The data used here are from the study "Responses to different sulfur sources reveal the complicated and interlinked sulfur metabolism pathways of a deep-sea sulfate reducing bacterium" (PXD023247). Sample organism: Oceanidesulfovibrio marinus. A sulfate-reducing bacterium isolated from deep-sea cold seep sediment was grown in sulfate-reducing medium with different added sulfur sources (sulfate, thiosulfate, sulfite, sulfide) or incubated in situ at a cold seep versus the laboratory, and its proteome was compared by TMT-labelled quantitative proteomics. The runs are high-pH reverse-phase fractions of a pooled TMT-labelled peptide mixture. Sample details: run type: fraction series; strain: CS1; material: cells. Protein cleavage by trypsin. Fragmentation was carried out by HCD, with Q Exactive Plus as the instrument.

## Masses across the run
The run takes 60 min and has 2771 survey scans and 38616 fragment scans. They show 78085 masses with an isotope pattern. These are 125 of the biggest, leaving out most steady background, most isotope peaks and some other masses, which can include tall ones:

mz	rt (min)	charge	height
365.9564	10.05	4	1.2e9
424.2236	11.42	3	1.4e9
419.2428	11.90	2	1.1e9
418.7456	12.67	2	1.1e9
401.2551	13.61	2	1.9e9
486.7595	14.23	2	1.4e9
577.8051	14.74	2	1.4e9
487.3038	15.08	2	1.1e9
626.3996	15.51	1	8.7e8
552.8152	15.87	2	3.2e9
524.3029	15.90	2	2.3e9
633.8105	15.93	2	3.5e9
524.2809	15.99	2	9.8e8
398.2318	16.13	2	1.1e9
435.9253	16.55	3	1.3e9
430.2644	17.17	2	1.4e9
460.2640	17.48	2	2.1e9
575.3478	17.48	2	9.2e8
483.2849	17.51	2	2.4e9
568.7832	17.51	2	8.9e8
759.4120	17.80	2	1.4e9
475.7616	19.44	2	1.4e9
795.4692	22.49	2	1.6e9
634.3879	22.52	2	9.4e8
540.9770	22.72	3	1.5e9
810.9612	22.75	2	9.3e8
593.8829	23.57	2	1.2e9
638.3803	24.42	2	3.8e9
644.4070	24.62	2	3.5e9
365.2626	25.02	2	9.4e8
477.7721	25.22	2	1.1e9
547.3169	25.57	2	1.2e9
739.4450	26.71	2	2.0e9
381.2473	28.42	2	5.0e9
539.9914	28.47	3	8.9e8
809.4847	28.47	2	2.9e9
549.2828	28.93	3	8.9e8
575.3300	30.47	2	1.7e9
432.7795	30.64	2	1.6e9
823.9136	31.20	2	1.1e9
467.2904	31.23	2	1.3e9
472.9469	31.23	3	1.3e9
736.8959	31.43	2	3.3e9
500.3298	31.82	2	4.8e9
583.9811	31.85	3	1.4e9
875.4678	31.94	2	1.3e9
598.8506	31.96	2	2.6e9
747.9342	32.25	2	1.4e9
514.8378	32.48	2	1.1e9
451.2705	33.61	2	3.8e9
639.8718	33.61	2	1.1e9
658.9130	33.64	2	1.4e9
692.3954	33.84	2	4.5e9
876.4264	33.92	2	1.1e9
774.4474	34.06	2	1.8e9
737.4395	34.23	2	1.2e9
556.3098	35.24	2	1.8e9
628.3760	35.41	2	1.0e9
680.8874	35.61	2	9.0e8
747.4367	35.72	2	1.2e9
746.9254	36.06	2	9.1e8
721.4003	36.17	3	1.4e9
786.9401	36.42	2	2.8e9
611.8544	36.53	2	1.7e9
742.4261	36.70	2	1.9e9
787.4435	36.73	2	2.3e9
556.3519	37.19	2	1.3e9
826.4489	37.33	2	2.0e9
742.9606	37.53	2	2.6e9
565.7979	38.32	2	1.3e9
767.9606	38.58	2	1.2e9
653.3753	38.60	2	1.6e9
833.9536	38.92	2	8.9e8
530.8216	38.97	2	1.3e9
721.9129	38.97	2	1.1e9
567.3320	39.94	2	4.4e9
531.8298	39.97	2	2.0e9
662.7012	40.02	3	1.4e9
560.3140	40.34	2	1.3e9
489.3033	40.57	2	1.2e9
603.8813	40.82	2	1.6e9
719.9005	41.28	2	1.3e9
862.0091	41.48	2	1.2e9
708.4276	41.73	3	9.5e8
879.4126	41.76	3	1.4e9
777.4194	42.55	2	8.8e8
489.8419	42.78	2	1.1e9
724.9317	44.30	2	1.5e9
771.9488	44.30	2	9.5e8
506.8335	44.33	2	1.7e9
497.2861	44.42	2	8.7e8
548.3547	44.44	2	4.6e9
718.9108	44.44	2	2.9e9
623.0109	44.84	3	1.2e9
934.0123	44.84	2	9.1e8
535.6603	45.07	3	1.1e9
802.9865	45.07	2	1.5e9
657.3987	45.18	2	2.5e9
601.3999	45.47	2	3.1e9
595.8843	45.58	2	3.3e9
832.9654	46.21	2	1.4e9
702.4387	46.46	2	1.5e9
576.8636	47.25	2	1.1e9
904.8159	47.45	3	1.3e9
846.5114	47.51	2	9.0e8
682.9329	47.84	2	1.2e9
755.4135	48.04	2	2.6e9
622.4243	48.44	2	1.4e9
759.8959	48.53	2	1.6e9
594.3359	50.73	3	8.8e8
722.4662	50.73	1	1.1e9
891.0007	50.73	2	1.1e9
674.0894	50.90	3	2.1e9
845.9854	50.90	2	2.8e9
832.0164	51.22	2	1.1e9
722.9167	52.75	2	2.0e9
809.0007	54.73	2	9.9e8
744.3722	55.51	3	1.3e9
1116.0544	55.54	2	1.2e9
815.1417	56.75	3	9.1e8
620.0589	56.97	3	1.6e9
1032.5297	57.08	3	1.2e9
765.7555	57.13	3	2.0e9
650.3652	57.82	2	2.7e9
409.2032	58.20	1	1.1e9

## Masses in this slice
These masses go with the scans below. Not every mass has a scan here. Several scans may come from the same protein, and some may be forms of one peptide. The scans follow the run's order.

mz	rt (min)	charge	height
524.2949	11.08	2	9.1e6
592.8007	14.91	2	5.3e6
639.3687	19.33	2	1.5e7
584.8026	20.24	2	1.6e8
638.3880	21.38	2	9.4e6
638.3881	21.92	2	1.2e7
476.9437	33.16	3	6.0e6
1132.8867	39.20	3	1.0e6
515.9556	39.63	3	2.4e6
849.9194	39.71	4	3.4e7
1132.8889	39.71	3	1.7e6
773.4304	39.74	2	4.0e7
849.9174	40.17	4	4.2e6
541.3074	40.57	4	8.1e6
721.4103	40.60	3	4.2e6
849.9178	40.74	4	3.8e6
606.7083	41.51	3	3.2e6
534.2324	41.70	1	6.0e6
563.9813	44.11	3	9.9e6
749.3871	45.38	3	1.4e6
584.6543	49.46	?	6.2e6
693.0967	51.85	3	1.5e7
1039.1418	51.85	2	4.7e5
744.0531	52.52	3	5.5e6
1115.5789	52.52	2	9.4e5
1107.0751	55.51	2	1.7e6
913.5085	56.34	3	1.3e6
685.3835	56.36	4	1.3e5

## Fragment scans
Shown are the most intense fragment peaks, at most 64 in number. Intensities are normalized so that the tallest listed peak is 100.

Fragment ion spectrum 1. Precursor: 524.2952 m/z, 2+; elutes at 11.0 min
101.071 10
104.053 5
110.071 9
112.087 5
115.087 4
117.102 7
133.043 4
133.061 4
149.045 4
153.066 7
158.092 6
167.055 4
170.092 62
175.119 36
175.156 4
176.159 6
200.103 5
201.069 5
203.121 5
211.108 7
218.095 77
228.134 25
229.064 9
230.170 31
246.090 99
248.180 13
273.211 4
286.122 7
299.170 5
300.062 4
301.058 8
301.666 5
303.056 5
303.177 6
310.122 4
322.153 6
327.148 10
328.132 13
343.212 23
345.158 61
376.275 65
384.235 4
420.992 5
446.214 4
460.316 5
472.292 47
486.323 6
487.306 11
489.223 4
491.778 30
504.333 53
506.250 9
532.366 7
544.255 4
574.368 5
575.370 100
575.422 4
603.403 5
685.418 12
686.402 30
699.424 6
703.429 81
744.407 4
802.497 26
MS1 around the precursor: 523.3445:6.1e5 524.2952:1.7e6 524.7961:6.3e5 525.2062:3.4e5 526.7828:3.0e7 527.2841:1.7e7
Marked peaks: 101.071: imm. Q, 104.053: imm. M, 200.103: int QA, 218.095: a2+, 228.134: int VQ, 229.064: b2-NH3+, 230.170: intact tag, 246.090: b2+, 299.170: int VQA, 327.148: b3-H2O+, 328.132: b3-NH3+, 345.158: b3+, 376.275: y1+, 486.323: y2-H2O+, 487.306: y2-NH3+, 504.333: y2+, 544.255: b5+, 575.370: y3+, 685.418: y4-H2O+, 686.402: y4-NH3+, 703.429: y4+, 802.497: y5+
Putative peptide: NMVQAQK[+229.1629]
Est. probability: 0.98
From: Adenylate kinase (adk, A0A6P1ZIH6)

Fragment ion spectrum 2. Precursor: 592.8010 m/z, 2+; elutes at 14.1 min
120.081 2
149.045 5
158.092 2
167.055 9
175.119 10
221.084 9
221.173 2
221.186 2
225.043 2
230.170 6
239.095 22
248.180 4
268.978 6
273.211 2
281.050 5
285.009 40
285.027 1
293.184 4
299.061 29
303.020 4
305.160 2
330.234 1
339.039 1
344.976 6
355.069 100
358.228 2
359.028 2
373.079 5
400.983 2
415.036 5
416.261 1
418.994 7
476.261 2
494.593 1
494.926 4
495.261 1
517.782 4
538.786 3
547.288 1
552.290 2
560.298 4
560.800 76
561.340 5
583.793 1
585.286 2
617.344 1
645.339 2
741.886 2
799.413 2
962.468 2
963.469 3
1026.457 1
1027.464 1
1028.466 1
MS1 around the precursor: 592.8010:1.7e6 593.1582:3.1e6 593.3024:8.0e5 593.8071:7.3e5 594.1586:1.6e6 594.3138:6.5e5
Marked peaks: 120.081: imm. F, 158.092: y1-NH3+, 175.119: y1+, 230.170: intact tag, 305.160: y2-NH3+, 330.234: a1+, 358.228: b1+, 476.261: y4-CH4SO+, 560.800: precursor-CH4SO++, 583.793: precursor-H2O++, 617.344: a4+, 645.339: b4+, 799.413: b6-CH4SO+
Putative peptide: [+229.1629]-QTGEM[+15.9949]AFR
Est. probability: 0.90
From: ABC transporter substrate-binding protein (E8L03_19005, A0ABX6NJW2)

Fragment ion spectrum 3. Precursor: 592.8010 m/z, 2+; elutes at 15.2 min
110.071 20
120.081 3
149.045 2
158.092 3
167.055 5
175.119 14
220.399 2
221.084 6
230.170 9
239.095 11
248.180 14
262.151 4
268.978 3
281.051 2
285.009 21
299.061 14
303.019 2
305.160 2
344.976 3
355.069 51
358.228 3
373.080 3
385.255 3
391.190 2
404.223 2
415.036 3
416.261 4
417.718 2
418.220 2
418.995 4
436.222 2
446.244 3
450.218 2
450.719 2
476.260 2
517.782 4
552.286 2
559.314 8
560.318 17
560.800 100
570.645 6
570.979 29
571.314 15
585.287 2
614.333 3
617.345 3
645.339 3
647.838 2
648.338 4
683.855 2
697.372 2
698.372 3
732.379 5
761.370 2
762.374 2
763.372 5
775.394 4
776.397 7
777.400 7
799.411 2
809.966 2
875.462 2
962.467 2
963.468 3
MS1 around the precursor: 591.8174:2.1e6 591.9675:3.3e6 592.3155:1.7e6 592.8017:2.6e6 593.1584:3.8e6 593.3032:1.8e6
The same precursor as scan 2. The peaks in common include that scan's b1+, b4+ and y1+.
Marked peaks: 120.081: imm. F, 158.092: y1-NH3+, 175.119: y1+, 230.170: intact tag, 305.160: y2-NH3+, 358.228: b1+, 476.260: y4-CH4SO+, 560.800: precursor-CH4SO++, 617.345: a4+, 645.339: b4+, 763.372: y7-CH4SO+, 799.411: b6-CH4SO+
Putative peptide: [+229.1629]-QTGEM[+15.9949]AFR
Est. probability: 0.90
From: ABC transporter substrate-binding protein (E8L03_19005, A0ABX6NJW2)

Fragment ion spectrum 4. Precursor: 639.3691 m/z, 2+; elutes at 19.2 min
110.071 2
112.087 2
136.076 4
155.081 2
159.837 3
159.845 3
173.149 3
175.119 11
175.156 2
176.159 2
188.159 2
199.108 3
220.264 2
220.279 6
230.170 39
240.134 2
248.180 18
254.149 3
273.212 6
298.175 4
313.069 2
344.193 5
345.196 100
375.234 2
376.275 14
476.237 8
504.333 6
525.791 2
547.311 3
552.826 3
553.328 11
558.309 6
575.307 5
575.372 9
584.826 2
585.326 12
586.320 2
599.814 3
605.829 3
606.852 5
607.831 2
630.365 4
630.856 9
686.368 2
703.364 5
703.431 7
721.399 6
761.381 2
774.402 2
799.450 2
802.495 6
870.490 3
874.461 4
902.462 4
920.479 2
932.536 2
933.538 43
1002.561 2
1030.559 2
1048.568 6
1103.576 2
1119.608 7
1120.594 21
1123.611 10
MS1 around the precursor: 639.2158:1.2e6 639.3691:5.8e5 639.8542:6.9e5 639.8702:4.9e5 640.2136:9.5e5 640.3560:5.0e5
Compared with scan 1, this peptide measures about 230.15 Da heavier. Shared peaks include that scan's y1+, y2+, y3+, y4+ and y5+. Moved by the same mass: that scan's b2+ to 476.237, b3+ to 575.307, b5+ to 774.402.
Marked peaks: 230.170: intact tag, 345.196: b1+, 376.275: y1+, 476.237: b2+, 504.333: y2+, 547.311: a3+, 575.307: b3+, 575.372: y3+, 630.365: precursor-H2O++, 630.856: precursor-NH3++, 703.364: b4+, 703.431: y4+, 774.402: b5+, 802.495: y5+, 874.461: a6+, 902.462: b6+, 933.538: y6+
Putative peptide: [+229.1629]-N[+0.9840]MVQAQK[+229.1629]
Est. probability: 0.99
From: Adenylate kinase (adk, A0A6P1ZIH6)

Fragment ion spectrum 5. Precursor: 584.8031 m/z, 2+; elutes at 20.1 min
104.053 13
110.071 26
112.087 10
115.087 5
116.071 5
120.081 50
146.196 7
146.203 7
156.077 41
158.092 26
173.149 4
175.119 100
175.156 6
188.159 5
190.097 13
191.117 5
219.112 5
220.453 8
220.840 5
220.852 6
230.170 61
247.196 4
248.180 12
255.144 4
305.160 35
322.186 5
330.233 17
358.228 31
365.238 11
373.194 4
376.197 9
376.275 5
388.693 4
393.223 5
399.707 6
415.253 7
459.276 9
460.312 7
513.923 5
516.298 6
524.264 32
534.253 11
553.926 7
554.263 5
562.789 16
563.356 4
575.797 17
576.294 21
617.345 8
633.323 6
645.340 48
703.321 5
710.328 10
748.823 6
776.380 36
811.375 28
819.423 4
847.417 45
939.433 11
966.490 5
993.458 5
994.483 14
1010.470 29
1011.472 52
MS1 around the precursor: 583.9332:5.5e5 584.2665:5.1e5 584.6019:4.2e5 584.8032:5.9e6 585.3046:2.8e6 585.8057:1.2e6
Compared with scan 2, this peptide measures about 16.00 Da lighter. Shared peaks include scan 2's b1+, b4+ and y1+.
Marked peaks: 104.053: imm. M, 112.087: imm. R-NH3, 120.081: imm. F, 158.092: y1-NH3+, 175.119: y1+, 191.117: int AF-CO, 219.112: int AF, 230.170: intact tag, 305.160: y2-NH3+, 322.186: y2+, 330.233: a1+, 358.228: b1+, 376.197: y3-NH3+, 393.223: y3+, 459.276: b2+, 516.298: b3+, 524.264: y4+, 575.797: precursor-H2O++, 576.294: precursor-NH3++, 617.345: a4+, 645.340: b4+, 710.328: y6+, 776.380: b5+, 811.375: y7+, 819.423: a6+, 847.417: b6+, 966.490: a7+, 994.483: b7+
Putative peptide: [+229.1629]-QTGEMAFR
Est. probability: 0.99
From: ABC transporter substrate-binding protein (E8L03_19005, A0ABX6NJW2)

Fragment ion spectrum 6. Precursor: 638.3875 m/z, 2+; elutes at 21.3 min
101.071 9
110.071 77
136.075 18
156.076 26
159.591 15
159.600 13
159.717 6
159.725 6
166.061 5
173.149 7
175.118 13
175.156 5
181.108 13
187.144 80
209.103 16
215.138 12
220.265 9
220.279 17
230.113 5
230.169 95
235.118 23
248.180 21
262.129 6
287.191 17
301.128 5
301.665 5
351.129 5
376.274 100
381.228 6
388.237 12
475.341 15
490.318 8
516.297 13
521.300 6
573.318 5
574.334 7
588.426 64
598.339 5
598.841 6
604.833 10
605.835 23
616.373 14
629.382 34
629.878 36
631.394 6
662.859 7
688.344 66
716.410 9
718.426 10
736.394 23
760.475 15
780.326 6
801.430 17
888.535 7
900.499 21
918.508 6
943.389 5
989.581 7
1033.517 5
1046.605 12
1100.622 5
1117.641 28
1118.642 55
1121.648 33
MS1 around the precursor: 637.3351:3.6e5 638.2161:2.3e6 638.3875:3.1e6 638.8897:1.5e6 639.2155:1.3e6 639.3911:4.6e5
Marked peaks: 101.071: imm. Q, 230.169: intact tag, 287.191: b1+, 376.274: y1+, 388.237: b2+, 475.341: y2+, 516.297: b3+, 573.318: b4+, 588.426: y3+, 629.382: precursor-H2O++, 629.878: precursor-NH3++, 688.344: b5+, 760.475: y5+, 801.430: b6+, 888.535: y6+, 900.499: b7+, 989.581: y7+
Putative peptide: [+229.1629]-GTQGN[+0.9840]LVK[+229.1629]
Est. probability: 0.99
From: Adenylate kinase (adk, A0A6P1ZIH6)

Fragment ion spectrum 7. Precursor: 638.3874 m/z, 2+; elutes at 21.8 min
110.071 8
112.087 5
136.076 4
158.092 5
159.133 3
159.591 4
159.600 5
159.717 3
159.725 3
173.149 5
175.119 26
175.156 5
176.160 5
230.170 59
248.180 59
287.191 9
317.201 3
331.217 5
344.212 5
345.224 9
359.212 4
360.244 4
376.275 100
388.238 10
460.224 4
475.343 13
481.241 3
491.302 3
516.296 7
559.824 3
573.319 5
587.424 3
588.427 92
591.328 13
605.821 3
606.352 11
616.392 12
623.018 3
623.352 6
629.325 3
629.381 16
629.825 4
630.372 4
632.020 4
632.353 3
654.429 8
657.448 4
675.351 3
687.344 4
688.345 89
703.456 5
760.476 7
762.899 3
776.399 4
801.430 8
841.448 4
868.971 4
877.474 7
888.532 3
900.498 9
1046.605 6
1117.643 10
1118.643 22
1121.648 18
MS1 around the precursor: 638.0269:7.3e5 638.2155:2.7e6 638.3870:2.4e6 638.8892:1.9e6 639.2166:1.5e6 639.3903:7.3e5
Same precursor as scan 6. The peaks in common include scan 6's b5+, b6+, b7+, y1+, y2+, y3+, y5+ and y6+.
Marked peaks: 230.170: intact tag, 287.191: b1+, 360.244: a2+, 376.275: y1+, 388.238: b2+, 475.343: y2+, 516.296: b3+, 573.319: b4+, 588.427: y3+, 629.381: precursor-H2O++, 688.345: b5+, 703.456: y4+, 760.476: y5+, 801.430: b6+, 888.532: y6+, 900.498: b7+
Putative peptide: [+229.1629]-GTQGN[+0.9840]LVK[+229.1629]
Est. probability: 0.99
From: Adenylate kinase (adk, A0A6P1ZIH6)

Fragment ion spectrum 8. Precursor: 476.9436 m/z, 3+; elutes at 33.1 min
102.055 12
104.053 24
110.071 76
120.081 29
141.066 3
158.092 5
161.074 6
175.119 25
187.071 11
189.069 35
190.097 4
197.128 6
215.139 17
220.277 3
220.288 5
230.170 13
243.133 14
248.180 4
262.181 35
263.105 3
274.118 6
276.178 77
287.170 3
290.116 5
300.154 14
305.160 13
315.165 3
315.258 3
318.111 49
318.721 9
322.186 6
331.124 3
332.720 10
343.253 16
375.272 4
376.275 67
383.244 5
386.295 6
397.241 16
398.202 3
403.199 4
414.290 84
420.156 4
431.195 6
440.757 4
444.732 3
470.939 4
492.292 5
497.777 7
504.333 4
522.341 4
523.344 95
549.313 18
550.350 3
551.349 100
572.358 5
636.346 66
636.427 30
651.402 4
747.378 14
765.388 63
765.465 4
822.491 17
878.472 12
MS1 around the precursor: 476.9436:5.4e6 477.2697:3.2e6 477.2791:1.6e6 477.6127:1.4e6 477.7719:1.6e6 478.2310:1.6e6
Marked peaks: 102.055: imm. E, 110.071: imm. H, 120.081: imm. F, 158.092: y1-NH3+, 175.119: y1+, 215.139: int IE-CO, 230.170: intact tag, 243.133: int IE, 276.178: b3++, 305.160: y2-NH3+, 315.165: int SGGI, 315.258: a1+, 322.186: y2+, 331.124: int ESGG, 332.720: b4++, 343.253: b1+, 386.295: a2+, 397.241: b5++, 414.290: b2+, 440.757: b6++, 470.939: precursor-H2O+++, 492.292: y4+, 497.777: b8++, 549.313: y5+, 551.349: b3+, 636.346: y6+, 747.378: y7-H2O+, 765.388: y7+, 878.472: y8+
Putative peptide: [+229.1629]-LAHIESGGIFR
Est. probability: 0.99
From: Adenylate kinase (adk, A0A6P1ZIH6)

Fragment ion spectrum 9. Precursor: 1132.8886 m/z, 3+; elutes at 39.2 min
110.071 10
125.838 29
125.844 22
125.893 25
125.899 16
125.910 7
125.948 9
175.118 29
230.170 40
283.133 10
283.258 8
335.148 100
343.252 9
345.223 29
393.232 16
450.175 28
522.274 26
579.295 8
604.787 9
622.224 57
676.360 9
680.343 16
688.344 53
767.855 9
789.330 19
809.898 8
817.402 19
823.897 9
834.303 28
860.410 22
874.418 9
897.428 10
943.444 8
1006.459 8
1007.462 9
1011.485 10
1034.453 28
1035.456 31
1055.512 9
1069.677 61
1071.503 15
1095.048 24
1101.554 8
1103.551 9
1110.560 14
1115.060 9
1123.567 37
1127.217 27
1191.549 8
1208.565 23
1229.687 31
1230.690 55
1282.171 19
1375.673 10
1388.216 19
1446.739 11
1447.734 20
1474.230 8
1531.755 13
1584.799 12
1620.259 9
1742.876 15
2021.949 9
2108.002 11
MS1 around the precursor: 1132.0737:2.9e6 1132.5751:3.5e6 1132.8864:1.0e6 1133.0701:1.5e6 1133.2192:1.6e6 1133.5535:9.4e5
Marked peaks: 110.071: imm. H, 175.118: y1+, 230.170: intact tag, 335.148: y2+, 343.252: b1+, 450.175: y3+, 604.787: b8++, 622.224: y5+, 688.344: y10++, 823.897: b12++, 834.303: y7+, 860.410: b5+, 897.428: b13++, 1011.485: b15++, 1071.503: b7+, 1095.048: y17++, 1103.551: b17++, 1127.217: precursor-NH3+++, 1191.549: y8+, 1208.565: b8+, 1282.171: b18++, 1375.673: y10+, 1388.216: b20++, 1474.230: b22++, 1531.755: b23++, 2021.949: b15+
Putative peptide: [+229.1629]-LC[+57.0215]ENNPNHPNNIFIDAIK[+229.1629]PDGDN[+0.9840]C[+57.0215]R
Est. probability: 0.99
From: Adenylate kinase (adk, A0A6P1ZIH6)

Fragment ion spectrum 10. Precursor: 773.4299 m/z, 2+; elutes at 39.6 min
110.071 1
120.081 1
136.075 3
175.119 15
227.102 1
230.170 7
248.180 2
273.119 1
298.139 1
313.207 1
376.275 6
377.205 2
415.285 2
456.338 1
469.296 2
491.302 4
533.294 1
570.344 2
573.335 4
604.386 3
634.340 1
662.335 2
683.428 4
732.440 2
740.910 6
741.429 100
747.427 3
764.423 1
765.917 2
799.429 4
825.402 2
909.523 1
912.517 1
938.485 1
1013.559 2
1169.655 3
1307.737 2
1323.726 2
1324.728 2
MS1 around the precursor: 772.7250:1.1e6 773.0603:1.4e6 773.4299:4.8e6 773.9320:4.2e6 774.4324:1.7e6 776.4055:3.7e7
Marked peaks: 175.119: y1+, 230.170: intact tag, 273.119: y2-NH3+, 377.205: b1+, 469.296: b3-CH4SO+, 533.294: b3+, 570.344: b4-CH4SO+, 573.335: y5+, 634.340: b4+, 683.428: b5-CH4SO+, 741.429: precursor-CH4SO++, 747.427: b5+, 764.423: precursor-H2O++, 799.429: y7+, 909.523: b7-CH4SO+, 912.517: y8+, 1013.559: y9+, 1169.655: y11+, 1307.737: b11-CH4SO+
Putative peptide: [+229.1629]-M[+15.9949]GVTIPEAVLDR
Est. probability: 0.99
From: ABC transporter substrate-binding protein (E8L03_19005, A0ABX6NJW2)

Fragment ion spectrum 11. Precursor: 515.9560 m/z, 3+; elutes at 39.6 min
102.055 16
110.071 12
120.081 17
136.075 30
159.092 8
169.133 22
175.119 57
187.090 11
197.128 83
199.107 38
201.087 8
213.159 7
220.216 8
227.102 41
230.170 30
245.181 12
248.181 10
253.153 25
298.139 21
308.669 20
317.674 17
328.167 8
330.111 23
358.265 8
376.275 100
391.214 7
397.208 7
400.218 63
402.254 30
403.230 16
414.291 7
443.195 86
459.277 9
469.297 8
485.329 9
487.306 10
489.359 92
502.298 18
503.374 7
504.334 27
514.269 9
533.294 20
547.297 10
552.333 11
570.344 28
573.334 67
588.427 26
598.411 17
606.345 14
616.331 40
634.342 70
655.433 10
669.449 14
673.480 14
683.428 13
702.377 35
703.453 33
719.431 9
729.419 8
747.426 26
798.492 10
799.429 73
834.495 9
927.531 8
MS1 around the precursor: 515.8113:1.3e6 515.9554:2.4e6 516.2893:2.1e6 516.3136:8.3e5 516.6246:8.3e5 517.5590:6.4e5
The same neutral mass as scan 10, in a different charge state and at about the same time. Recurring here: that scan's b3+, b4+, b5+, y1+, y5+ and y7+.
Marked peaks: 102.055: imm. E, 175.119: y1+, 230.170: intact tag, 298.139: int PEA, 391.214: y7-H2O++, 397.208: int PEAV, 400.218: y7++, 403.230: y3+, 469.297: b3-CH4SO+, 502.298: y4+, 533.294: b3+, 570.344: b4-CH4SO+, 573.334: y5+, 606.345: a4+, 616.331: b4-H2O+, 634.342: b4+, 683.428: b5-CH4SO+, 702.377: y6+, 719.431: a5+, 729.419: b5-H2O+, 747.426: b5+, 799.429: y7+
Putative peptide: [+229.1629]-M[+15.9949]GVTIPEAVLDR
Est. probability: 0.99
From: ABC transporter substrate-binding protein (E8L03_19005, A0ABX6NJW2)

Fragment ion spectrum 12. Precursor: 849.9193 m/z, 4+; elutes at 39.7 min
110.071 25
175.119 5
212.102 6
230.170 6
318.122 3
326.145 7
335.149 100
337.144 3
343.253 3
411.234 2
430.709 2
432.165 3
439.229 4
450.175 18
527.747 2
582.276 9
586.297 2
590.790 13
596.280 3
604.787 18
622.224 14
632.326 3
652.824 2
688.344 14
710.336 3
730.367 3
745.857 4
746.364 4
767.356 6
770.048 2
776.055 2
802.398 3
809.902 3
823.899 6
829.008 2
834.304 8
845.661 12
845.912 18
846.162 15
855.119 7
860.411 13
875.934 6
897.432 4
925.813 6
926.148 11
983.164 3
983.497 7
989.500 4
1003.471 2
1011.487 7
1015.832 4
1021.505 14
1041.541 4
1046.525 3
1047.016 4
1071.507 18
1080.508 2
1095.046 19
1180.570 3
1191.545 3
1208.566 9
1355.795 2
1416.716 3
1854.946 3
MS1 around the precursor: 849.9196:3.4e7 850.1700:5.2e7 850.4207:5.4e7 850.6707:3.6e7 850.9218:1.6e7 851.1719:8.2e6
The same neutral mass as scan 9, in a different charge state and at about the same time. Recurring here: scan 9's b15++, y1+, y2+, y3+, y5+, y7+, y10++ and y17++.
Marked peaks: 110.071: imm. H, 175.119: y1+, 212.102: int NP, 230.170: intact tag, 318.122: y2-NH3+, 326.145: int NNP, 335.149: y2+, 343.253: b1+, 432.165: y3-H2O+, 439.229: int PNNI, 450.175: y3+, 586.297: int PNNIF, 596.280: y8++, 604.787: b8++, 622.224: y5+, 632.326: b3+, 652.824: y9++, 688.344: y10++, 710.336: b10++, 730.367: y17+++, 745.857: y11++, 746.364: b4+, 767.356: b11++, 776.055: y18+++, 802.398: y12++, 823.899: b12++, 834.304: y7+, 845.661: precursor-NH3++++, 845.912: precursor-NH3++++ isotope, 846.162: precursor-NH3++++ 2nd isotope, 855.119: b18+++, 860.411: b5+, 875.934: y13++, 897.432: b13++, 925.813: b20+++, 926.148: b20+++ isotope, 983.164: b22+++, 983.497: b22+++ isotope, 989.500: y15++, 1011.487: b15++, 1021.505: b23+++, 1046.525: y16++, 1071.507: b7+, 1095.046: y17++, 1180.570: a8+, 1208.566: b8+, 1416.716: b21++
Putative peptide: [+229.1629]-LC[+57.0215]ENNPNHPNNIFIDAIK[+229.1629]PDGDN[+0.9840]C[+57.0215]R
Est. probability: 0.99
From: Adenylate kinase (adk, A0A6P1ZIH6)

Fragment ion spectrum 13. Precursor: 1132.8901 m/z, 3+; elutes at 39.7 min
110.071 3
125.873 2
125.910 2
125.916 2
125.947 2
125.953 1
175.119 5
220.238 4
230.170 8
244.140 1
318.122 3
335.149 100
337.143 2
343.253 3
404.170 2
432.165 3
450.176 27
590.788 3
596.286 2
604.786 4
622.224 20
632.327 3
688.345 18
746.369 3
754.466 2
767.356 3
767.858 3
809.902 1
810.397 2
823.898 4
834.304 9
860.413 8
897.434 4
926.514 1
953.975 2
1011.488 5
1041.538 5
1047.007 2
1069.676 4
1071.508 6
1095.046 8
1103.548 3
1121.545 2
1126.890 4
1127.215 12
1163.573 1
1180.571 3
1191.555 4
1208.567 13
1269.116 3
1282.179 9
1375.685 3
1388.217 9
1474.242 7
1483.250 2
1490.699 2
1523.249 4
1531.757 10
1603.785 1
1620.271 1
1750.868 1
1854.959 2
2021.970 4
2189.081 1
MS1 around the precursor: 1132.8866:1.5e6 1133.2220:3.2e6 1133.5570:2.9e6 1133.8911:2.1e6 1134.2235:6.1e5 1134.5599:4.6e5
Same neutral mass as scan 12, in a different charge state and at about the same time. Shared peaks include that scan's y1+, y2+, y3+, y5+, y7+, y8++, y10++ and y17++.
Marked peaks: 110.071: imm. H, 175.119: y1+, 230.170: intact tag, 318.122: y2-NH3+, 335.149: y2+, 343.253: b1+, 432.165: y3-H2O+, 450.176: y3+, 596.286: y8++, 604.786: b8++, 622.224: y5+, 632.327: b3+, 688.345: y10++, 746.369: b4+, 767.356: b11++, 767.858: b11++ isotope, 823.898: b12++, 834.304: y7+, 860.413: b5+, 897.434: b13++, 953.975: b14++, 1011.488: b15++, 1047.007: b16++, 1071.508: b7+, 1095.046: y17++, 1103.548: b17++, 1126.890: precursor-H2O+++, 1127.215: precursor-NH3+++, 1163.573: y18++, 1180.571: a8+, 1191.555: y8+, 1208.567: b8+, 1269.116: y20++, 1282.179: b18++, 1375.685: y10+, 1388.217: b20++, 1474.242: b22++, 1490.699: y11+, 1523.249: b23-NH3++, 1531.757: b23++, 1603.785: y12+, 1750.868: y13+, 2021.970: b15+, 2189.081: y17+
Putative peptide: [+229.1629]-LC[+57.0215]ENNPNHPNNIFIDAIK[+229.1629]PDGDN[+0.9840]C[+57.0215]R
Est. probability: 0.99
From: Adenylate kinase (adk, A0A6P1ZIH6)

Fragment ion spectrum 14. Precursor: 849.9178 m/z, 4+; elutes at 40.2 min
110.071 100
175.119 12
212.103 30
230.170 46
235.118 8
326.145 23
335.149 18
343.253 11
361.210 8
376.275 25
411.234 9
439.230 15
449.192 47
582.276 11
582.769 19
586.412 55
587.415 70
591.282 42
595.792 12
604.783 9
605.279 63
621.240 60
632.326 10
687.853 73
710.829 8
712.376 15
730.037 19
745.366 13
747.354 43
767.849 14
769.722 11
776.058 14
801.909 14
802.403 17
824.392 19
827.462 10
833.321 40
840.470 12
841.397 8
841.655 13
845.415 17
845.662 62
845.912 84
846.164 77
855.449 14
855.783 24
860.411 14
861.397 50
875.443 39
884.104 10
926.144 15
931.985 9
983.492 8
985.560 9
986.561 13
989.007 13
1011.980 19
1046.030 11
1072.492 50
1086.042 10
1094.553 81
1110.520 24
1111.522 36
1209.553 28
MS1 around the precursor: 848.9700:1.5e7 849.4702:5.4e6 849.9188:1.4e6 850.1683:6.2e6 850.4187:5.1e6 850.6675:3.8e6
The same neutral mass as scan 9, at another charge. A modification may sit on another residue here, which would move the fragments between the two sites. The peaks in common include scan 9's b1+, y1+ and y2+.
Marked peaks: 110.071: imm. H, 175.119: y1+, 212.103: int NP, 230.170: intact tag, 235.118: int HP, 326.145: int NPN, 335.149: y2+, 343.253: b1+, 439.230: int PNNI, 449.192: y3+, 595.792: y8++, 605.279: b8++, 621.240: y5+, 632.326: b3+, 687.853: y10++, 710.829: b10++, 730.037: y17+++, 745.366: y11++, 747.354: b4+, 767.849: b11++, 801.909: y12++, 824.392: b12++, 833.321: y7+, 845.415: precursor-H2O++++, 845.662: precursor-NH3++++, 845.912: precursor-NH3++++ isotope, 846.164: precursor-NH3++++ 2nd isotope, 855.449: b18+++, 855.783: b18+++ isotope, 861.397: b5+, 875.443: y13++, 884.104: y21+++, 926.144: b20+++, 931.985: y14++, 983.492: b22+++, 989.007: y15++, 1011.980: b15++, 1046.030: y16++, 1072.492: b7+, 1086.042: y17-NH3++, 1094.553: y17++, 1209.553: b8+
Putative peptide: [+229.1629]-LC[+57.0215]EN[+0.9840]NPNHPNNIFIDAIK[+229.1629]PDGDNC[+57.0215]R
Est. probability: 0.98
From: Adenylate kinase (adk, A0A6P1ZIH6)

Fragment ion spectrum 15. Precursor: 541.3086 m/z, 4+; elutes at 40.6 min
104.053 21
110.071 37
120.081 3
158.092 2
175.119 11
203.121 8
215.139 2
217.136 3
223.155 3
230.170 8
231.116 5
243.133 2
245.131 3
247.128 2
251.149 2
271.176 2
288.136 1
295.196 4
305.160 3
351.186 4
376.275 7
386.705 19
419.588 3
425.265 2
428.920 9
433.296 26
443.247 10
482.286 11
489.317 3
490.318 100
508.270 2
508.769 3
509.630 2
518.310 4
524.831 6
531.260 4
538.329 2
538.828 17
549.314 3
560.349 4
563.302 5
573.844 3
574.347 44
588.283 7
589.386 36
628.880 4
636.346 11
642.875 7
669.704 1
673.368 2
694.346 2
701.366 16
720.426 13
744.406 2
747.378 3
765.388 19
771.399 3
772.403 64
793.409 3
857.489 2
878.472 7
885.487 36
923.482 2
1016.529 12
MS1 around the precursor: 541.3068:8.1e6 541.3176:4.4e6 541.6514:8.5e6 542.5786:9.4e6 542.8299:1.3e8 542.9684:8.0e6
Compared with scan 8, this peptide measures about 733.40 Da heavier. The peaks in common include scan 8's y1+, y5+, y6+, y7+ and y8+. Moved by the same mass, divided by the ion's charge: that scan's b3++ to 642.875 (b7++ here).
Marked peaks: 110.071: imm. H, 120.081: imm. F, 158.092: y1-NH3+, 175.119: y1+, 230.170: intact tag, 305.160: y2-NH3+, 425.265: b3++, 428.920: b7+++, 482.286: b4++, 508.270: y9++, 509.630: b9+++, 538.828: b5++, 549.314: y5+, 574.347: b6++, 636.346: y6+, 642.875: b7++, 747.378: y7-H2O+, 765.388: y7+, 878.472: y8+
Putative peptide: [+229.1629]-DK[+229.1629]FNLAHIESGGIFR
Est. probability: 0.99
From: Adenylate kinase (adk, A0A6P1ZIH6)
Likely also present: [+229.1629]-FADMVLR (2+, m/z 540.81): 518.310: y4+, 563.302: b3+, 694.346: b4+, 793.409: b5+

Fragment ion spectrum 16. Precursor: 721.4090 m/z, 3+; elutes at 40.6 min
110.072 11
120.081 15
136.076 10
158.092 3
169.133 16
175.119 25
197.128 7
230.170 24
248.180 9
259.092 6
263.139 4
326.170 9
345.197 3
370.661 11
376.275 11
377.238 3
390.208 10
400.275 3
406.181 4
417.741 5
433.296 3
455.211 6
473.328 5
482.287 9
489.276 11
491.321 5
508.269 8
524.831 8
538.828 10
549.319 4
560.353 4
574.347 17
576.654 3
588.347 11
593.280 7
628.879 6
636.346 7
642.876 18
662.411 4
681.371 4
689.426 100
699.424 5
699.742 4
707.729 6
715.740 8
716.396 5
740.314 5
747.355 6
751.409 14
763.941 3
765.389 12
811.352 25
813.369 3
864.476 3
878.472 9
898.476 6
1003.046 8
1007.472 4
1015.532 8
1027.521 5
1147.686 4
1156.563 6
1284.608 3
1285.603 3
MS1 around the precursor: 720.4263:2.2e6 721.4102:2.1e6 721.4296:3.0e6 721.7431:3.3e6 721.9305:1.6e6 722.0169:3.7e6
The same neutral mass as scan 15, at another charge and at about the same time. Recurring here: that scan's b6++, b7++, y1+, y5+, y6+, y7+, y8+ and y9++.
Marked peaks: 110.072: imm. H, 120.081: imm. F, 158.092: y1-NH3+, 175.119: y1+, 230.170: intact tag, 345.197: b1+, 482.287: b4++, 508.269: y9++, 538.828: b5++, 549.319: y5+, 574.347: b6++, 636.346: y6+, 642.876: b7++, 699.424: b8++, 715.740: precursor-NH3+++, 763.941: b9++, 765.389: y7+, 864.476: b12++, 878.472: y8+, 1015.532: y9+, 1147.686: b6+
Putative peptide: [+229.1629]-DK[+229.1629]FNLAHIESGGIFR
Est. probability: 0.99
From: Adenylate kinase (adk, A0A6P1ZIH6)

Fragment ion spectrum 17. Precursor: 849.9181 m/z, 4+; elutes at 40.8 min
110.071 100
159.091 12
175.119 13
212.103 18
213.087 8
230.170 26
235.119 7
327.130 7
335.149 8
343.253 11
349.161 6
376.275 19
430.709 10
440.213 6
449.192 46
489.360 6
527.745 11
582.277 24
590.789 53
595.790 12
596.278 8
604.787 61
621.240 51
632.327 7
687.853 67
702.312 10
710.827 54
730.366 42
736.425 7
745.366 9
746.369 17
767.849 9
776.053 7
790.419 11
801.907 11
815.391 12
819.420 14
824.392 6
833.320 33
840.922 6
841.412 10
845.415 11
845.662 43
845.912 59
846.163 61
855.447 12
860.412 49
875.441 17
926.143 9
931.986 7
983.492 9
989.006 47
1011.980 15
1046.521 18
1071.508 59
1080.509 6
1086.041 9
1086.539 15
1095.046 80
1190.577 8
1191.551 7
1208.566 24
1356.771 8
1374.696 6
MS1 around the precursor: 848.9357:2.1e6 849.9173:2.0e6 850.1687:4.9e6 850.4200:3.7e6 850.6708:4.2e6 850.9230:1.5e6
Same neutral mass as scan 9, at another charge, but 2 min later. A modification may sit on another residue here, which would move the fragments between the two sites. Recurring here: scan 9's b1+, b5+, b7+, b8+, b8++, y1+, y2+ and y17++.
Marked peaks: 110.071: imm. H, 175.119: y1+, 212.103: int NP, 213.087: int PN[+0.9840], 230.170: intact tag, 235.119: int HP, 327.130: int PN[+0.9840]N, 335.149: y2+, 343.253: b1+, 349.161: int PNH, 440.213: int PN[+0.9840]NI, 449.192: y3+, 595.790: y8++, 596.278: b8-NH3++, 604.787: b8++, 621.240: y5+, 632.327: b3+, 687.853: y10++, 702.312: b10-NH3++, 710.827: b10++, 730.366: y17+++, 745.366: y11++, 746.369: b4+, 767.849: b11++, 776.053: y18+++, 801.907: y12++, 815.391: b12-H2O++, 824.392: b12++, 833.320: y7+, 845.415: precursor-H2O++++, 845.662: precursor-NH3++++, 845.912: precursor-NH3++++ isotope, 846.163: precursor-NH3++++ 2nd isotope, 855.447: b18+++, 860.412: b5+, 875.441: y13++, 926.143: b20+++, 931.986: y14++, 983.492: b22+++, 989.006: y15++, 1011.980: b15++, 1046.521: y16++, 1071.508: b7+, 1086.041: y17-H2O++, 1086.539: y17-NH3++, 1095.046: y17++, 1190.577: y8+, 1191.551: b8-NH3+, 1208.566: b8+, 1374.696: y10+
Putative peptide: [+229.1629]-LC[+57.0215]ENNPNHPN[+0.9840]NIFIDAIK[+229.1629]PDGDNC[+57.0215]R
Est. probability: 0.98
From: Adenylate kinase (adk, A0A6P1ZIH6)

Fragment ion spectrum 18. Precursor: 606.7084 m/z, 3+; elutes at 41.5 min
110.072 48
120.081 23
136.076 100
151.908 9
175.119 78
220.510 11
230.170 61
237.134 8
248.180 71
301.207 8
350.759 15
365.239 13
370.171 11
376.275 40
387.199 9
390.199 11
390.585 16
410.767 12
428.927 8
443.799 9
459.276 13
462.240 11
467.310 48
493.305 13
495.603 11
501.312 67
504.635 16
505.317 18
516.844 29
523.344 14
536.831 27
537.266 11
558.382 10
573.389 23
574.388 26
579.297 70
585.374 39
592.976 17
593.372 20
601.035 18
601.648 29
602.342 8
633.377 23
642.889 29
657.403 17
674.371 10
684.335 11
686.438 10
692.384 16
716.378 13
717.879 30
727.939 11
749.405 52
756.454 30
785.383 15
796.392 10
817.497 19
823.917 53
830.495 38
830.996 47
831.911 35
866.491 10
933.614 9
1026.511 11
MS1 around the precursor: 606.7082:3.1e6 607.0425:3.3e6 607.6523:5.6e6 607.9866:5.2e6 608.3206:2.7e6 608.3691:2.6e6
Marked peaks: 230.170: intact tag, 350.759: b2++, 376.275: y1+, 443.799: b3++, 501.312: b4++, 505.317: y2+, 536.831: b5++, 593.372: b6++, 601.035: precursor-NH3+++, 633.377: y3+, 657.403: b7++, 817.497: y5+
Putative peptide: [+229.1629]-K[+229.1629]LWDALQEK[+229.1629]
Est. probability: 0.99
From: Adenylate kinase (adk, A0A6P1ZIH6)

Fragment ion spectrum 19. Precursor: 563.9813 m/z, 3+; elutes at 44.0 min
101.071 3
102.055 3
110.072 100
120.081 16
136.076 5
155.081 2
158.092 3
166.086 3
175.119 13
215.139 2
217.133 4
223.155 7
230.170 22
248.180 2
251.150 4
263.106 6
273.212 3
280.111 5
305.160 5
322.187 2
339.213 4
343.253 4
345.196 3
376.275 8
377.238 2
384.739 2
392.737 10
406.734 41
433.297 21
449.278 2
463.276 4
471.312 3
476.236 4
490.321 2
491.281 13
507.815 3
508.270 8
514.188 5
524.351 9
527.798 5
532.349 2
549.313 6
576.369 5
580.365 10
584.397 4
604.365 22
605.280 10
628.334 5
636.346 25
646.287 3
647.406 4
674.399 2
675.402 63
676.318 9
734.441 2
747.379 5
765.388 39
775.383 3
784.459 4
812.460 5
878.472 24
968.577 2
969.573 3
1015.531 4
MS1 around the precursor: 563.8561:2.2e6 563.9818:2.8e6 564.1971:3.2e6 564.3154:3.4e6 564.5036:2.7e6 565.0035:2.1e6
Compared with scan 8, the neutral mass is about 261.11 Da heavier. Shared peaks include that scan's y1+, y2+, y5+, y6+, y7+ and y8+. Shifted by that mass, divided by the ion's charge: that scan's b1+ to 604.365 (b3+ here), b2+ to 675.402 (b4+ here), b3+ to 812.460 (b5+ here), b3++ to 406.734 (b5++ here), b4++ to 463.276 (b6++ here).
Marked peaks: 102.055: imm. E, 110.072: imm. H, 120.081: imm. F, 158.092: y1-NH3+, 175.119: y1+, 223.155: int HI-CO, 230.170: intact tag, 251.150: int HI, 305.160: y2-NH3+, 322.187: y2+, 377.238: b1+, 406.734: b5++, 463.276: b6++, 491.281: b2+, 508.270: y9++, 527.798: b7++, 549.313: y5+, 576.369: a3+, 604.365: b3+, 628.334: b10++, 636.346: y6+, 647.406: a4+, 675.402: b4+, 747.379: y7-H2O+, 765.388: y7+, 812.460: b5+, 878.472: y8+, 1015.531: y9+
Putative peptide: [+229.1629]-FNLAHIESGGIFR
Est. probability: 0.99
From: Adenylate kinase (adk, A0A6P1ZIH6)

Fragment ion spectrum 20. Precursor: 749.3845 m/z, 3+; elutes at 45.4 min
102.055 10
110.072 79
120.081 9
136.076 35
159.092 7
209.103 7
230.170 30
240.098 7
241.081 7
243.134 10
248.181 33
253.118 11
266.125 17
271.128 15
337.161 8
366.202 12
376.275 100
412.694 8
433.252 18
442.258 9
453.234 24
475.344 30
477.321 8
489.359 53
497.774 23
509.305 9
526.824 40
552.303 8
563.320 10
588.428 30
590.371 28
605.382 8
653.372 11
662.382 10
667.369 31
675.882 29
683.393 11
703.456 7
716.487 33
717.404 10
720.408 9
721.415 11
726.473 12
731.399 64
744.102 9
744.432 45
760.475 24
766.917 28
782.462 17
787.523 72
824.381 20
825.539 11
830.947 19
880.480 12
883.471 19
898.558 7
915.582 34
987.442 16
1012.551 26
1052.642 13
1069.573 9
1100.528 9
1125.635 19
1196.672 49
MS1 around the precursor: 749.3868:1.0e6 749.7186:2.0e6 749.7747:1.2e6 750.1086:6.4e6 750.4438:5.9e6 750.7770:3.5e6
Marked peaks: 102.055: imm. E, 120.081: imm. F, 136.076: imm. Y, 230.170: intact tag, 376.275: y1+, 475.344: y2+, 590.371: y3+, 703.456: y4+, 760.475: y5+, 824.381: b5+, 987.442: b6+, 1100.528: b7+
Putative peptide: [+229.1629]-QGFM[+15.9949]DYLEEQGLDVK[+229.1629]
Est. probability: 0.99
From: ABC transporter substrate-binding protein (E8L03_19005, A0ABX6NJW2)

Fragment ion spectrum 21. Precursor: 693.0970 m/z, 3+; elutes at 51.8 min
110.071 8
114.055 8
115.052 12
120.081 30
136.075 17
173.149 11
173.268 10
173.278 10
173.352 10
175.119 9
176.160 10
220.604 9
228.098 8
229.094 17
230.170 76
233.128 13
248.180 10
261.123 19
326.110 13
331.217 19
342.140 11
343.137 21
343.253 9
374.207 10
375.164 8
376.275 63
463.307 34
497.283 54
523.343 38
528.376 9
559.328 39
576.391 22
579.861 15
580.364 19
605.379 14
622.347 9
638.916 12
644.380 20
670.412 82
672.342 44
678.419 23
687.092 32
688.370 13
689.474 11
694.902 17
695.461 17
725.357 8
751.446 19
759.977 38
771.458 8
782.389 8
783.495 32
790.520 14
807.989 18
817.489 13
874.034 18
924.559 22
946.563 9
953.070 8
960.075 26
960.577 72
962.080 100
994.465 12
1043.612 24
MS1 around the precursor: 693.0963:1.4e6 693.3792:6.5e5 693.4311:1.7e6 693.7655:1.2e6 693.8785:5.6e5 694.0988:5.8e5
Marked peaks: 230.170: intact tag, 331.217: b1+, 376.275: y1+, 463.307: y2+, 559.328: b3+, 576.391: y3+, 579.861: b6++, 580.364: b6++ isotope, 638.916: y7++, 644.380: b7++, 687.092: precursor-H2O+++, 688.370: b4+, 689.474: y4+, 694.902: b8++, 695.461: y8++, 751.446: b9++, 759.977: y9++, 790.520: y5+, 807.989: b10++, 817.489: y10++, 874.034: y11++
Putative peptide: [+229.1629]-TIDEIK[+229.1629]ETLLSK[+229.1629]
Est. probability: 0.99
From: Adenylate kinase (adk, A0A6P1ZIH6)

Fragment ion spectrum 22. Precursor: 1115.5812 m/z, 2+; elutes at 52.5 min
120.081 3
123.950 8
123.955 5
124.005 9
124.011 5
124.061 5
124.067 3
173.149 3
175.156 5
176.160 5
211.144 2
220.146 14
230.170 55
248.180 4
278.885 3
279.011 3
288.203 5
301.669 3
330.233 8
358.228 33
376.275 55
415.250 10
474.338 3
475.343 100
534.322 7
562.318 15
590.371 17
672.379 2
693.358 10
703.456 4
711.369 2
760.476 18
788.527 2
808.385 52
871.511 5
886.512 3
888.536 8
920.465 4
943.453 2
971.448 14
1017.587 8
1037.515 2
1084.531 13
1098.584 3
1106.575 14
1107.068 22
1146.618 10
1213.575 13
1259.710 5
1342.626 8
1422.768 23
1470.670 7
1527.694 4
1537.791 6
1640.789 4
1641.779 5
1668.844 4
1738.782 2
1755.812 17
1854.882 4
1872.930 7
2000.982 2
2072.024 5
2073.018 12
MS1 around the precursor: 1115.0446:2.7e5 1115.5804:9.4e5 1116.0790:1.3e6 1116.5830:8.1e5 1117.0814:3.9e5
Relative to scan 20, this peptide measures about 15.98 Da lighter. Recurring here: that scan's y1+, y2+, y3+, y4+ and y5+. Shifted by that mass: that scan's b5+ to 808.385, b6+ to 971.448, b7+ to 1084.531.
Marked peaks: 120.081: imm. F, 230.170: intact tag, 330.233: a1+, 358.228: b1+, 376.275: y1+, 415.250: b2+, 475.343: y2+, 534.322: a3+, 562.318: b3+, 590.371: y3+, 693.358: b4+, 703.456: y4+, 760.476: y5+, 808.385: b5+, 871.511: y6-NH3+, 888.536: y6+, 943.453: a6+, 971.448: b6+, 1017.587: y7+, 1084.531: b7+, 1106.575: precursor-H2O++, 1107.068: precursor-NH3++, 1146.618: y8+, 1213.575: b8+, 1259.710: y9+, 1342.626: b9+, 1422.768: y10+, 1470.670: b10+, 1527.694: b11+, 1537.791: y11+, 1640.789: b12+, 1641.779: b12+ isotope, 1668.844: y12+, 1738.782: b13-NH3+, 1755.812: b13+, 1854.882: b14+, 1872.930: y14+
Putative peptide: [+229.1629]-QGFMDYLEEQGLDVK[+229.1629]
Est. probability: 0.99
From: ABC transporter substrate-binding protein (E8L03_19005, A0ABX6NJW2)

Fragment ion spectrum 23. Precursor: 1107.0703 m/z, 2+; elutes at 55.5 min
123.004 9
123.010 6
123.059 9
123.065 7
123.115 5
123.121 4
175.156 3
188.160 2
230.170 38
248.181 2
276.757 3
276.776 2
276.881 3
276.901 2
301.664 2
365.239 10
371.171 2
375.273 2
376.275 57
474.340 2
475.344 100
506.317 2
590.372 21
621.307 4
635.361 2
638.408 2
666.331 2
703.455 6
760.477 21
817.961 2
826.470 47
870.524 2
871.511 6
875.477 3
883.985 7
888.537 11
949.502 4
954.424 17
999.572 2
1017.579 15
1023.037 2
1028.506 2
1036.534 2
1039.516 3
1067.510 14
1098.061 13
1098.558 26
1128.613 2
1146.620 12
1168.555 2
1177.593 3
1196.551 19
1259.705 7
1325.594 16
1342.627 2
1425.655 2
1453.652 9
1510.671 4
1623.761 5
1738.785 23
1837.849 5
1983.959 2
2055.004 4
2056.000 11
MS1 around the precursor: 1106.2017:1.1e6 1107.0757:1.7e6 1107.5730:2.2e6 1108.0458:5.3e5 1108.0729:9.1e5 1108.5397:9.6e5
Against scan 22, this peptide measures about 17.02 Da lighter. Recurring here: scan 22's y2+, y3+, y4+, y5+, y6+, y7+, y8+ and y9+. Moved by the same mass: scan 22's b6+ to 954.424, b7+ to 1067.510, b8+ to 1196.551, b9+ to 1325.594, b10+ to 1453.652.
Marked peaks: 230.170: intact tag, 376.275: y1+, 475.344: y2+, 590.372: y3+, 703.455: y4+, 760.477: y5+, 870.524: y6-H2O+, 871.511: y6-NH3+, 888.537: y6+, 954.424: b6+, 999.572: y7-H2O+, 1017.579: y7+, 1039.516: a7+, 1067.510: b7+, 1098.061: precursor-H2O++, 1098.558: precursor-NH3++, 1128.613: y8-H2O+, 1146.620: y8+, 1168.555: a8+, 1196.551: b8+, 1259.705: y9+, 1325.594: b9+, 1425.655: a10+, 1453.652: b10+, 1510.671: b11+, 1623.761: b12+, 1738.785: b13+, 1837.849: b14+
Putative peptide: [+229.1629]-Q[-17.0265]GFMDYLEEQGLDVK[+229.1629]
Est. probability: 0.60
Competing matches: none of these, probability 0.40
From: ABC transporter substrate-binding protein (E8L03_19005, A0ABX6NJW2), if the peptide is right

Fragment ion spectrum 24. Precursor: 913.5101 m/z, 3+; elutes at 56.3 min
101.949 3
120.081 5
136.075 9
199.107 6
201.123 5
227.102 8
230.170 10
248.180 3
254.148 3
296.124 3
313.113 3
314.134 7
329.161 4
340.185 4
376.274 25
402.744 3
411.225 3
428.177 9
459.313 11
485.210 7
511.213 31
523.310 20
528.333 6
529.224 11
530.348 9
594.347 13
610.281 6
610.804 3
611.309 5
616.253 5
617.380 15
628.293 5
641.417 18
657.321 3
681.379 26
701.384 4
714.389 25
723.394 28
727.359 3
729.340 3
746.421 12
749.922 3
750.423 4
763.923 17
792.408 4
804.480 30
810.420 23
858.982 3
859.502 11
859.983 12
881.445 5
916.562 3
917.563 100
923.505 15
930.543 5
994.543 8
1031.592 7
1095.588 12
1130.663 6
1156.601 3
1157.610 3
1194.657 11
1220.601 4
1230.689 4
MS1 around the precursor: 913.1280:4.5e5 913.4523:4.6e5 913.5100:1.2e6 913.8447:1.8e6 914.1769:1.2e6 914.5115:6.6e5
Marked peaks: 136.075: imm. Y, 199.107: int PT, 201.123: int TV, 230.170: intact tag, 296.124: int PTD-H2O, 314.134: int PTD, 376.274: y1+, 428.177: int PTDN, 459.313: y2-CH4SO+, 523.310: y2+, 528.333: b3+, 529.224: int PTDNT, 530.348: y3-CH4SO+, 594.347: y3+, 617.380: y4-CH4SO+, 628.293: int PTDNTV, 641.417: b4+, 681.379: y4+, 746.421: y5-CH4SO+, 792.408: y5-H2O+, 804.480: b5+, 810.420: y5+, 859.502: y6-CH4SO+, 917.563: b6+, 923.505: y6+, 930.543: y7-CH4SO+, 994.543: y7+, 1031.592: y8-CH4SO+, 1095.588: y8+, 1130.663: y9-CH4SO+, 1194.657: y9+, 1230.689: b9+
Putative peptide: [+229.1629]-VQAIYIPTDNTVVTALESAM[+15.9949]K[+229.1629]
Est. probability: 0.99
From: ABC transporter substrate-binding protein (E8L03_19005, A0ABX6NJW2)

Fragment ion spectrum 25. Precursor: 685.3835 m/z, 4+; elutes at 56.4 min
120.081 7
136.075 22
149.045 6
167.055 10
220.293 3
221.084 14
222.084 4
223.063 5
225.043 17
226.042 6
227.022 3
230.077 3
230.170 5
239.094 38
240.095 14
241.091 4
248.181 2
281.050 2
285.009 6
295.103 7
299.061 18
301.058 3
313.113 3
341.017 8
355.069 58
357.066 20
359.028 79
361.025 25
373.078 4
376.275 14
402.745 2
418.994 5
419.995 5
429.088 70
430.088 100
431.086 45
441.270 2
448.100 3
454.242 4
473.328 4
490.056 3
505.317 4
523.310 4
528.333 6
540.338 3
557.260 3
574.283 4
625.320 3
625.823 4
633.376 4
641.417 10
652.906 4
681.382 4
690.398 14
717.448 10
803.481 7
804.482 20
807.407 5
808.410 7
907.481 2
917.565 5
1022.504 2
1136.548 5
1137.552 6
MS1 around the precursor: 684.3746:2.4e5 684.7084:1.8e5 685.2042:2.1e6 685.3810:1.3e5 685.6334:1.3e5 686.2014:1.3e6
The same neutral mass as scan 24, in a different charge state and at about the same time. Recurring here: scan 24's b3+, b4+, b5+, b6+, y1+, y2+ and y4+.
Marked peaks: 136.075: imm. Y, 230.170: intact tag, 376.275: y1+, 523.310: y2+, 528.333: b3+, 641.417: b4+, 681.382: y4+, 804.482: b5+, 917.565: b6+
Putative peptide: [+229.1629]-VQAIYIPTDNTVVTALESAM[+15.9949]K[+229.1629]
Est. probability: 0.90
From: ABC transporter substrate-binding protein (E8L03_19005, A0ABX6NJW2)
Likely also present: [+229.1629]-DIDSFVDNIIGGAEK[+229.1629] (3+, m/z 684.38): 505.317: y2+, 633.376: y4+, 690.398: y5+, 803.481: y6+, 807.407: b5+

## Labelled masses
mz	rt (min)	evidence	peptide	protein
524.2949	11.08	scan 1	NMVQAQK[+229.1629]	adk
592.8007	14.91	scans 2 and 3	[+229.1629]-QTGEM[+15.9949]AFR	ABC transporter substrate-binding protein (A0ABX6NJW2)
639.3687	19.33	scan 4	[+229.1629]-N[+0.9840]MVQAQK[+229.1629]	adk
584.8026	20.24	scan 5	[+229.1629]-QTGEMAFR	ABC transporter substrate-binding protein (A0ABX6NJW2)
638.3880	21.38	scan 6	[+229.1629]-GTQGN[+0.9840]LVK[+229.1629]	adk
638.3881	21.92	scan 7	[+229.1629]-GTQGN[+0.9840]LVK[+229.1629]	adk
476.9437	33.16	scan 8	[+229.1629]-LAHIESGGIFR	adk
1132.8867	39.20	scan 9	[+229.1629]-LC[+57.0215]ENNPNHPNNIFIDAIK[+229.1629]PDGDN[+0.9840]C[+57.0215]R	adk
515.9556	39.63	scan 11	[+229.1629]-M[+15.9949]GVTIPEAVLDR	ABC transporter substrate-binding protein (A0ABX6NJW2)
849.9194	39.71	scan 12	[+229.1629]-LC[+57.0215]ENNPNHPNNIFIDAIK[+229.1629]PDGDN[+0.9840]C[+57.0215]R	adk
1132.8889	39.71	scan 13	[+229.1629]-LC[+57.0215]ENNPNHPNNIFIDAIK[+229.1629]PDGDN[+0.9840]C[+57.0215]R	adk
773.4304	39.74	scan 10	[+229.1629]-M[+15.9949]GVTIPEAVLDR	ABC transporter substrate-binding protein (A0ABX6NJW2)
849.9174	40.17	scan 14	[+229.1629]-LC[+57.0215]EN[+0.9840]NPNHPNNIFIDAIK[+229.1629]PDGDNC[+57.0215]R	adk
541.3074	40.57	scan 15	[+229.1629]-DK[+229.1629]FNLAHIESGGIFR	adk
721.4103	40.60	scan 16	[+229.1629]-DK[+229.1629]FNLAHIESGGIFR	adk
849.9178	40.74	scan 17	[+229.1629]-LC[+57.0215]ENNPNHPN[+0.9840]NIFIDAIK[+229.1629]PDGDNC[+57.0215]R	adk
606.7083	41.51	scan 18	[+229.1629]-K[+229.1629]LWDALQEK[+229.1629]	adk
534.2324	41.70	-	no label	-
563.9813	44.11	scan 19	[+229.1629]-FNLAHIESGGIFR	adk
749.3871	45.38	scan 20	[+229.1629]-QGFM[+15.9949]DYLEEQGLDVK[+229.1629]	ABC transporter substrate-binding protein (A0ABX6NJW2)
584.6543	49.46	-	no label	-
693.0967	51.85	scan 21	[+229.1629]-TIDEIK[+229.1629]ETLLSK[+229.1629]	adk
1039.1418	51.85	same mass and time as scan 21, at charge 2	[+229.1629]-TIDEIK[+229.1629]ETLLSK[+229.1629]	adk
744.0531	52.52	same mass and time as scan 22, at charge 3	[+229.1629]-QGFMDYLEEQGLDVK[+229.1629]	ABC transporter substrate-binding protein (A0ABX6NJW2)
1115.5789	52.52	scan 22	[+229.1629]-QGFMDYLEEQGLDVK[+229.1629]	ABC transporter substrate-binding protein (A0ABX6NJW2)
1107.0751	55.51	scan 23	[+229.1629]-Q[-17.0265]GFMDYLEEQGLDVK[+229.1629] (uncertain)	ABC transporter substrate-binding protein (A0ABX6NJW2), if the peptide is right
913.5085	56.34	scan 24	[+229.1629]-VQAIYIPTDNTVVTALESAM[+15.9949]K[+229.1629]	ABC transporter substrate-binding protein (A0ABX6NJW2)
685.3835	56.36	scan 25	[+229.1629]-VQAIYIPTDNTVVTALESAM[+15.9949]K[+229.1629]	ABC transporter substrate-binding protein (A0ABX6NJW2)

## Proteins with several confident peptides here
- Scans 1, 4, 6, 7, 8, 9, 12, 13, 14, 15, 16, 17, 18, 19 and 21: 8 peptides of Adenylate kinase (adk, A0A6P1ZIH6). These scans cover residues 14-36, 88-102, 128-152 and 210-221 of its 223 residues.
- Scans 2, 3, 5, 10, 11, 20, 22, 24 and 25: 4 peptides of ABC transporter substrate-binding protein (E8L03_19005, A0ABX6NJW2). These scans cover residues 43-57, 206-226, 261-268 and 299-310 of its 316 residues. Scan 23 may belong here too.